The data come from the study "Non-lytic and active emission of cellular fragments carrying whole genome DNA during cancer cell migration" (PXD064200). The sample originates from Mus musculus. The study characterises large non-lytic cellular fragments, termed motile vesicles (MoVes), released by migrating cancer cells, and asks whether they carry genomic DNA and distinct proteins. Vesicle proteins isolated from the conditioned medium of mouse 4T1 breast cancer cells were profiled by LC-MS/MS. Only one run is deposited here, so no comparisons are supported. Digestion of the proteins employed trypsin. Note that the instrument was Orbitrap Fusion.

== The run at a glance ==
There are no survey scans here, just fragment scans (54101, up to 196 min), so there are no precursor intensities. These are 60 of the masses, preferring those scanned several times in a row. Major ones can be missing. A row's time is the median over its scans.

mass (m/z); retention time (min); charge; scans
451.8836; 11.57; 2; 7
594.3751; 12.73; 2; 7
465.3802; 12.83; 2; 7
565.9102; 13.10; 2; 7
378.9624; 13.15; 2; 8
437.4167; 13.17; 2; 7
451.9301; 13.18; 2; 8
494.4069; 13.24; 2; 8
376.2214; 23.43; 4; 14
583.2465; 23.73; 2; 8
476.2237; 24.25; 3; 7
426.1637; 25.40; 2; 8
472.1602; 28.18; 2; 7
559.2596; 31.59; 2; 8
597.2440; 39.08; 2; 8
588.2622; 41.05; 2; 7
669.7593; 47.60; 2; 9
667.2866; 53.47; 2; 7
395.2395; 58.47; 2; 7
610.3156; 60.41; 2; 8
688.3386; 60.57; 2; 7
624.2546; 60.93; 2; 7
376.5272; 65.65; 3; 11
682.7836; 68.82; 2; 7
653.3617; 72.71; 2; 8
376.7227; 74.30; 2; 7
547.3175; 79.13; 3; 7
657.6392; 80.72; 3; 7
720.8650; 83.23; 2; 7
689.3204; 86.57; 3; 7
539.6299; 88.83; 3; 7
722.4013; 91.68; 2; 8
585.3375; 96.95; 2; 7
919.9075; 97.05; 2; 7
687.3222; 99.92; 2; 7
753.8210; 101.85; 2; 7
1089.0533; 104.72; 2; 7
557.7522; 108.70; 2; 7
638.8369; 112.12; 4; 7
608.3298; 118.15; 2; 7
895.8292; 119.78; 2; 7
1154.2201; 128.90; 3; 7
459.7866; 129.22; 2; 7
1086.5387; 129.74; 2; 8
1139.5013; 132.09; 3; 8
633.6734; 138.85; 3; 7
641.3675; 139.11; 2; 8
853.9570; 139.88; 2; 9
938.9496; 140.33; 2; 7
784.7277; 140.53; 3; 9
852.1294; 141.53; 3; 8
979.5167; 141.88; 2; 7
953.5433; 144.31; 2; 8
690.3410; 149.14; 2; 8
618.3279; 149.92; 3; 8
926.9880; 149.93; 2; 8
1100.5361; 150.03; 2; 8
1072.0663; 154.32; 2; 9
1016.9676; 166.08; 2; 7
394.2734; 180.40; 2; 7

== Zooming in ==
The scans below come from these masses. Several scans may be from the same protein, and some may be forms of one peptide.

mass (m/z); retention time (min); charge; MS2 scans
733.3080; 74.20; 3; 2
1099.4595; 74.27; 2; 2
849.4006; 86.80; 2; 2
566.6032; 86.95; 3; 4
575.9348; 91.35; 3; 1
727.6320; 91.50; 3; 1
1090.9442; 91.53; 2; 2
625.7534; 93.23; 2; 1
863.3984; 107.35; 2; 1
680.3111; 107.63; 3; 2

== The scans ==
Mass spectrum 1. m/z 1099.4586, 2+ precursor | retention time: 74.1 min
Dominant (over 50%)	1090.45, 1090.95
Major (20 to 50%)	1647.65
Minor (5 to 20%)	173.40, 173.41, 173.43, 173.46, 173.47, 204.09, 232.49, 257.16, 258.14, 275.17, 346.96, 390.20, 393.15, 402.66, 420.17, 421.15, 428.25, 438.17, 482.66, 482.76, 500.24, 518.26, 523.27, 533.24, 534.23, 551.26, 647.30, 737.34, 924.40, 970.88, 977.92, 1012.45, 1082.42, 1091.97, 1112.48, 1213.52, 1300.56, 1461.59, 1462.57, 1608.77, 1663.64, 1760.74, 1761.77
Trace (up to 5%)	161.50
Best match: QDGHLWC[Carboxymethyl]STTSNYEQDQK
Certainty: very strong, 99%
Labelled peaks: 257.16 -> y2-H2O, 258.14 -> y2-NH3, 275.17 -> y2, 390.20 -> y3, 420.17 -> b4-H2O, 421.15 -> b4-NH3, 438.17 -> b4, 500.24 -> y4-H2O, 518.26 -> y4, 533.24 -> b5-H2O, 534.23 -> b5-NH3, 551.26 -> b5, 647.30 -> y5, 737.34 -> b6, 924.40 -> y7, 977.92 -> y16^2, 1090.45 -> p-H2O^2, 1090.95 -> p-NH3^2, 1112.48 -> y9, 1213.52 -> y10, 1300.56 -> y11, 1461.59 -> y12, 1647.65 -> y13, 1663.64 -> b14-NH3, 1760.74 -> y14

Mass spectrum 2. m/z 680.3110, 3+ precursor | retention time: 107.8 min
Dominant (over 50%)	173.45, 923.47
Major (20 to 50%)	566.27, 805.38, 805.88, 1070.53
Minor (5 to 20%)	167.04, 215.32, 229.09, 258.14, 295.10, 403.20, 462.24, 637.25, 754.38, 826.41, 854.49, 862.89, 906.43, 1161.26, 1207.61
Best match: GGNSNGALC[Carboxymethyl]HFPFLYNNR
Certainty: strong, 90%
Labelled peaks: 229.09 -> b3, 403.20 -> y3, 462.24 -> y7^2, 566.27 -> y4, 805.38 -> y13^2, 805.88 -> y13^2 iso1, 826.41 -> y6, 906.43 -> y7-NH3, 923.47 -> y7, 1070.53 -> y8, 1207.61 -> y9

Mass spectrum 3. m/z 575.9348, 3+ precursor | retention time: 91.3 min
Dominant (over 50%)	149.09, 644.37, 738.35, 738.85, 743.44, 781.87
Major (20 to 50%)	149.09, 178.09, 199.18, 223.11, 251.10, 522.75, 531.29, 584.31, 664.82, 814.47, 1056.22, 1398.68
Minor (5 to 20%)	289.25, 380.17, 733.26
Best match: YSFC[Carboxymethyl]TDHAVLVQT[Formyl]R
Certainty: strong, 85%
Labelled peaks: 223.11 -> a2, 251.10 -> b2, 531.29 -> y4, 584.31 -> y10^2, 644.37 -> y5, 664.82 -> y11^2, 738.35 -> y12^2, 738.85 -> y12^2 iso1, 743.44 -> y6, 781.87 -> y13^2, 814.47 -> y7

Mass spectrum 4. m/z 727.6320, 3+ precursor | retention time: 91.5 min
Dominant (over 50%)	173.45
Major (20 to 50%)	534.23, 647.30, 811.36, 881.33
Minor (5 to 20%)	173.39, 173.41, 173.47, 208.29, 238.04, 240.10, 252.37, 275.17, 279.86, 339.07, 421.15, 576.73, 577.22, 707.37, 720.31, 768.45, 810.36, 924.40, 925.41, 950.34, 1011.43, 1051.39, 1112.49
Relative to scan 1, the neutral mass is about 17.03 Da lighter. The peaks in common include that scan's y2, y5, y7 and y9. Shifted by that mass: scan 1's b4 to 421.15, b5 to 534.23, b6 to 720.31.
Best match: [Gln->pyro-Glu]-QDGHLWC[Carboxymethyl]STTSNYEQDQK
Certainty: very strong, 99%
Labelled peaks: 275.17 -> y2, 421.15 -> b4, 534.23 -> b5, 576.73 -> b10-H2O^2, 577.22 -> b10-NH3^2, 647.30 -> y5, 720.31 -> b6, 810.36 -> y6, 881.33 -> b7, 924.40 -> y7, 950.34 -> b8-H2O, 1011.43 -> y8, 1051.39 -> b9-H2O, 1112.49 -> y9

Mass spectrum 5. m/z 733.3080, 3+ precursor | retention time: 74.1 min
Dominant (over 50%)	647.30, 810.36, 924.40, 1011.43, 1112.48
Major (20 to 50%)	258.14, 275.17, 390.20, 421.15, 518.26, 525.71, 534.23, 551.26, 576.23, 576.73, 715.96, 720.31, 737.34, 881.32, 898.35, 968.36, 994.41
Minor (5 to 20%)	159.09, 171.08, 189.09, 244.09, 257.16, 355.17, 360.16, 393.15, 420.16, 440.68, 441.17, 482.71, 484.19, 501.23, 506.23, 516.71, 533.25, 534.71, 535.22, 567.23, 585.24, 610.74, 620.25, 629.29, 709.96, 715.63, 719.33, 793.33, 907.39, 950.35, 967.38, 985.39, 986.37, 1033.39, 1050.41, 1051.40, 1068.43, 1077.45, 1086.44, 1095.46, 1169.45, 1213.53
The same neutral mass as scan 1, at another charge and at about the same time. Recurring here: that scan's b6, y2, y3, y4, y5, y7, y9 and y10.
Best match: QDGHLWC[Carboxymethyl]STTSNYEQDQK
Certainty: very strong, 99%
Labelled peaks: 159.09 -> imm W, 171.08 -> internal ST-H2O, 189.09 -> internal ST, 244.09 -> b2, 257.16 -> y2-H2O, 258.14 -> y2-NH3, 275.17 -> y2, 360.16 -> b6-H2O^2, 390.20 -> y3, 420.16 -> b4-H2O, 421.15 -> b4-NH3, 440.68 -> b7-H2O^2, 484.19 -> b8-H2O^2, 501.23 -> y4-NH3, 518.26 -> y4, 533.25 -> b5-H2O, 534.23 -> b5-NH3, 534.71 -> b9-H2O^2, 551.26 -> b5, 585.24 -> b10-H2O^2, 629.29 -> y5-H2O, 647.30 -> y5, 719.33 -> b6-H2O, 720.31 -> b6-NH3, 737.34 -> b6, 793.33 -> y6-NH3, 810.36 -> y6, 881.32 -> b7-NH3, 898.35 -> b7, 924.40 -> y7, 967.38 -> b8-H2O, 968.36 -> b8-NH3, 985.39 -> b8, 994.41 -> y8-NH3, 1011.43 -> y8, 1086.44 -> b9, 1095.46 -> y9-NH3, 1112.48 -> y9, 1213.53 -> y10

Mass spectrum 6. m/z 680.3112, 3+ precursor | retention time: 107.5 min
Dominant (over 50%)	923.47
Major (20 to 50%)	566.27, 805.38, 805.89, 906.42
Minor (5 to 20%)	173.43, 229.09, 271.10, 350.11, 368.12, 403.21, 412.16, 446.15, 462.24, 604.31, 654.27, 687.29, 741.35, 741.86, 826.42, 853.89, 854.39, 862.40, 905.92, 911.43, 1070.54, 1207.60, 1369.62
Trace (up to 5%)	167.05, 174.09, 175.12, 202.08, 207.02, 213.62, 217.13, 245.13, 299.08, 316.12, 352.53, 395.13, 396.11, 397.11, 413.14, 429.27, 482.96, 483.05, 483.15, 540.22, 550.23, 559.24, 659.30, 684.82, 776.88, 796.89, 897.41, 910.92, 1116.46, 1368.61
The same precursor as scan 2 and at about the same time. Recurring here: that scan's y3, y4, y6, y7, y7^2, y8, y9 and y13^2.
Best match: GGNSNGALC[Carboxymethyl]HFPFLYNNR
Certainty: very strong, 99%
Labelled peaks: 174.09 -> internal NS-CO, 175.12 -> y1, 202.08 -> internal NS, 217.13 -> internal FP-CO, 229.09 -> b3, 245.13 -> internal FP, 299.08 -> internal C[Carboxymethyl]H, 316.12 -> b4, 403.21 -> y3, 412.16 -> internal LC[Carboxymethyl]H, 413.14 -> b5-NH3, 446.15 -> internal C[Carboxymethyl]HF, 462.24 -> y7^2, 540.22 -> b7-H2O, 566.27 -> y4, 604.31 -> y9^2, 684.82 -> y10^2, 741.35 -> y11^2, 776.88 -> y12^2, 805.38 -> y13^2, 805.89 -> y13^2 iso1, 826.42 -> y6, 853.89 -> y14-NH3^2, 854.39 -> y14-NH3^2 iso1, 862.40 -> y14^2, 897.41 -> y15-NH3^2, 905.92 -> y15^2, 906.42 -> y15^2 iso1, 923.47 -> y7, 1070.54 -> y8, 1116.46 -> b11, 1207.60 -> y9, 1368.61 -> y10, 1369.62 -> y10 iso1

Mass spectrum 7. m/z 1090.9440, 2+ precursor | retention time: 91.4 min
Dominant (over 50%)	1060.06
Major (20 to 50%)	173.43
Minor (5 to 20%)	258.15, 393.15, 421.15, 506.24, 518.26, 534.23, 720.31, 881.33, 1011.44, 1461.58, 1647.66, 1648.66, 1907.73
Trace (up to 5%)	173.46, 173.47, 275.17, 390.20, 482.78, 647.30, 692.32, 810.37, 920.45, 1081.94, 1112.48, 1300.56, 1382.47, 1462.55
The same neutral mass as scan 4, at another charge and at about the same time. Recurring here: scan 4's b5, b6, b7, y2, y5, y6, y8 and y9.
Best match: [Gln->pyro-Glu]-QDGHLWC[Carboxymethyl]STTSNYEQDQK
Certainty: very strong, 99%
Labelled peaks: 258.15 -> y2-NH3, 275.17 -> y2, 390.20 -> y3, 393.15 -> a4, 421.15 -> b4, 506.24 -> a5, 518.26 -> y4, 534.23 -> b5, 647.30 -> y5, 692.32 -> a6, 720.31 -> b6, 810.37 -> y6, 881.33 -> b7, 1011.44 -> y8, 1081.94 -> p-H2O^2, 1112.48 -> y9, 1300.56 -> y11, 1461.58 -> y12, 1647.66 -> y13, 1648.66 -> y13 iso1

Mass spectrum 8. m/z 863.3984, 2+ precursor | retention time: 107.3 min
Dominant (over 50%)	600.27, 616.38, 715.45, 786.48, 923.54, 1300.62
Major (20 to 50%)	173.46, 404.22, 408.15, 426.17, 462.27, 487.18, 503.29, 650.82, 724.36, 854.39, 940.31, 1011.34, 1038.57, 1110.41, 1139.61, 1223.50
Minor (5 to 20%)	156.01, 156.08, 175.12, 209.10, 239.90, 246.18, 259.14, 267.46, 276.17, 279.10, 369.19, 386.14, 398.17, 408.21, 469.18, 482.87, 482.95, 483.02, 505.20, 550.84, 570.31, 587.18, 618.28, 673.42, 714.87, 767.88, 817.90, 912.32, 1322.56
Best match: [Formyl]-YSFC[Carboxymethyl]TDHAVLVQTR
Certainty: moderate, 80%
Runners-up: YS[Formyl]FC[Carboxymethyl]TDHAVLVQTR (very weak, 10%)
The fragments leave the site open.
Labelled peaks for the leading candidate: 175.12 -> y1, 209.10 -> internal HA, 259.14 -> y2-NH3, 276.17 -> y2, 279.10 -> b2, 398.17 -> a3, 404.22 -> y3, 408.15 -> b3-H2O, 426.17 -> b3, 462.27 -> y8^2, 503.29 -> y4, 570.31 -> y10^2, 587.18 -> b4, 616.38 -> y5, 650.82 -> y11^2, 715.45 -> y6, 724.36 -> y12^2, 767.88 -> y13^2, 786.48 -> y7, 854.39 -> p-H2O^2, 912.32 -> a7, 923.54 -> y8, 940.31 -> b7, 1011.34 -> b8, 1038.57 -> y9, 1110.41 -> b9, 1139.61 -> y10, 1223.50 -> b10, 1300.62 -> y11, 1322.56 -> b11

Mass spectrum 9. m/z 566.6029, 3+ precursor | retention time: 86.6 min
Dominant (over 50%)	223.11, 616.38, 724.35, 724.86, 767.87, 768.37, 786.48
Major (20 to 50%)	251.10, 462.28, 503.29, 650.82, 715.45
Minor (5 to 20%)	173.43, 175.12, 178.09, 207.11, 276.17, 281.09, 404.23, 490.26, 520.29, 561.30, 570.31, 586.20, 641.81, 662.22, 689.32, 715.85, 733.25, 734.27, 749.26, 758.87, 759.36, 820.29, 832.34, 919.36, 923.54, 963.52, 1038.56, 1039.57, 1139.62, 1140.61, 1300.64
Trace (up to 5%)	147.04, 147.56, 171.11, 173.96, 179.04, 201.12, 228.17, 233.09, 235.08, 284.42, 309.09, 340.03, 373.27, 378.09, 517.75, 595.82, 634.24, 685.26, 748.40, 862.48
Relative to scan 3, this peptide measures about 28.00 Da lighter. Shared peaks include scan 3's b2. Shifted by that mass, divided by the ion's charge: scan 3's y4 to 503.29, y5 to 616.38, y6 to 715.45, y7 to 786.48, y10^2 to 570.31.
Best match: YSFC[Carboxymethyl]TDHAVLVQTR
Certainty: very strong, 99%
Labelled peaks: 171.11 -> internal AV, 175.12 -> y1, 223.11 -> a2, 233.09 -> b2-H2O, 251.10 -> b2, 276.17 -> y2, 281.09 -> internal FC[Carboxymethyl]-CO, 309.09 -> internal FC[Carboxymethyl], 378.09 -> internal C[Carboxymethyl]TD, 404.23 -> y3, 462.28 -> y8^2, 503.29 -> y4, 561.30 -> y10-H2O^2, 570.31 -> y10^2, 616.38 -> y5, 641.81 -> y11-H2O^2, 650.82 -> y11^2, 715.45 -> y6, 724.35 -> y12^2, 724.86 -> y12^2 iso1, 758.87 -> y13-H2O^2, 759.36 -> y13-NH3^2, 767.87 -> y13^2, 768.37 -> y13^2 iso1, 786.48 -> y7, 923.54 -> y8, 1038.56 -> y9, 1039.57 -> y9 iso1, 1139.62 -> y10, 1300.64 -> y11

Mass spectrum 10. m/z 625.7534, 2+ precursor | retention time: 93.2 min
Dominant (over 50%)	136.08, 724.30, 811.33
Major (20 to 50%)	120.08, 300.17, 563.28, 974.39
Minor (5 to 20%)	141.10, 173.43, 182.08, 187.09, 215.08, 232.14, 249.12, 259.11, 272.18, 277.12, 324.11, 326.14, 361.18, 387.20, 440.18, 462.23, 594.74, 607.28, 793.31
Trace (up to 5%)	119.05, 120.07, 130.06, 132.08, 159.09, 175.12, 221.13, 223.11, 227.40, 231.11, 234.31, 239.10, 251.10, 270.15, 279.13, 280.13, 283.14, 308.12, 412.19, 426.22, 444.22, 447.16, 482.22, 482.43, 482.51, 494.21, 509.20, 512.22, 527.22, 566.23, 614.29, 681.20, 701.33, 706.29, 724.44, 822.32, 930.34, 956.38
Best match: [Formyl]-TFYSC[Carboxymethyl]TTEGR
Certainty: moderate, 80%
Runners-up: T[Formyl]FYSC[Carboxymethyl]TTEGR (very weak, 5%)
The fragments leave the site open.
Labelled peaks for the leading candidate: 120.08 -> imm F, 136.08 -> imm Y, 175.12 -> y1, 223.11 -> internal YS-CO, 232.14 -> y2, 249.12 -> a2, 251.10 -> internal YS, 259.11 -> b2-H2O, 277.12 -> b2, 361.18 -> y3, 412.19 -> a3, 440.18 -> b3, 444.22 -> y4-H2O, 462.23 -> y4, 509.20 -> b4-H2O, 527.22 -> b4, 563.28 -> y5, 724.30 -> y6, 793.31 -> y7-H2O, 811.33 -> y7, 956.38 -> y8-H2O, 974.39 -> y8

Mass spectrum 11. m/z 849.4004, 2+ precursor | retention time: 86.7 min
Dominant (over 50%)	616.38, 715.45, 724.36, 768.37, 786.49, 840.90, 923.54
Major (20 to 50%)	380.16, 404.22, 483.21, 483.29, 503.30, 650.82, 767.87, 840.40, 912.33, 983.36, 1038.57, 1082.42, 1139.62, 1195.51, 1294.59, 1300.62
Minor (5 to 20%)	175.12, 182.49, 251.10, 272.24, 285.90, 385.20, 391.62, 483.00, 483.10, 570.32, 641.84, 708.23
The same neutral mass as scan 9, at another charge and at about the same time. Shared peaks include scan 9's y8, y9, y10, y10^2, y11, y11^2, y12^2 and y13^2.
Best match: YSFC[Carboxymethyl]TDHAVLVQTR
Certainty: very strong, 99%
Labelled peaks: 175.12 -> y1, 251.10 -> b2, 380.16 -> b3-H2O, 404.22 -> y3, 503.30 -> y4, 570.32 -> y10^2, 616.38 -> y5, 650.82 -> y11^2, 715.45 -> y6, 724.36 -> y12^2, 767.87 -> y13^2, 768.37 -> y13^2 iso1, 786.49 -> y7, 840.40 -> p-H2O^2, 840.90 -> p-NH3^2, 912.33 -> b7, 923.54 -> y8, 983.36 -> b8, 1038.57 -> y9, 1082.42 -> b9, 1139.62 -> y10, 1195.51 -> b10, 1294.59 -> b11, 1300.62 -> y11

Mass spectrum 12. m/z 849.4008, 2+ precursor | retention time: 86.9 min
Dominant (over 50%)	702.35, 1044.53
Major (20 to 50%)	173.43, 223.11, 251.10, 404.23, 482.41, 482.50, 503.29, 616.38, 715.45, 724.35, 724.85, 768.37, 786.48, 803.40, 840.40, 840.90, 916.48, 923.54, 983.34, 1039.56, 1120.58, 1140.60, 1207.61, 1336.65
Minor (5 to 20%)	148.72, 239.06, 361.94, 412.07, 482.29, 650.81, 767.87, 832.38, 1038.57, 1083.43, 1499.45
The same neutral mass as scan 9, at another charge and at about the same time. Shared peaks include that scan's y5, y6, y7, y8, y9, y11^2, y12^2 and y13^2.
Best match: YSFC[Carboxymethyl]TDHAVLVQTR
Certainty: very strong, 99%
Labelled peaks: 223.11 -> a2, 251.10 -> b2, 404.23 -> y3, 503.29 -> y4, 616.38 -> y5, 650.81 -> y11^2, 715.45 -> y6, 724.35 -> y12^2, 724.85 -> y12^2 iso1, 767.87 -> y13^2, 786.48 -> y7, 840.40 -> p-H2O^2, 840.90 -> p-NH3^2, 923.54 -> y8, 983.34 -> b8, 1038.57 -> y9

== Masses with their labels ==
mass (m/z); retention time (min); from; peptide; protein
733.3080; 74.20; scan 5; QDGHLWC[Carboxymethyl]STTSNYEQDQK; Fn1
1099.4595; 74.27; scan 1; QDGHLWC[Carboxymethyl]STTSNYEQDQK; Fn1
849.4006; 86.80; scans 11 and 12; YSFC[Carboxymethyl]TDHAVLVQTR; Fn1
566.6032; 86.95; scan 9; YSFC[Carboxymethyl]TDHAVLVQTR; Fn1
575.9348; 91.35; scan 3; YSFC[Carboxymethyl]TDHAVLVQT[Formyl]R; Fn1
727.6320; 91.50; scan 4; [Gln->pyro-Glu]-QDGHLWC[Carboxymethyl]STTSNYEQDQK; Fn1
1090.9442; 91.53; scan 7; [Gln->pyro-Glu]-QDGHLWC[Carboxymethyl]STTSNYEQDQK; Fn1
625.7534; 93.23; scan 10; [Formyl]-TFYSC[Carboxymethyl]TTEGR (site uncertain); Fn1
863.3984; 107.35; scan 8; [Formyl]-YSFC[Carboxymethyl]TDHAVLVQTR (site uncertain); Fn1
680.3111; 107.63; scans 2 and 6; GGNSNGALC[Carboxymethyl]HFPFLYNNR; Fn1

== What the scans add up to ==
- Scans 1, 2, 3, 4, 5, 6, 7, 8, 9, 10, 11 and 12: 4 peptides of Fibronectin (Fn1, P11276). These scans cover residues 370-429 of its 2477 residues.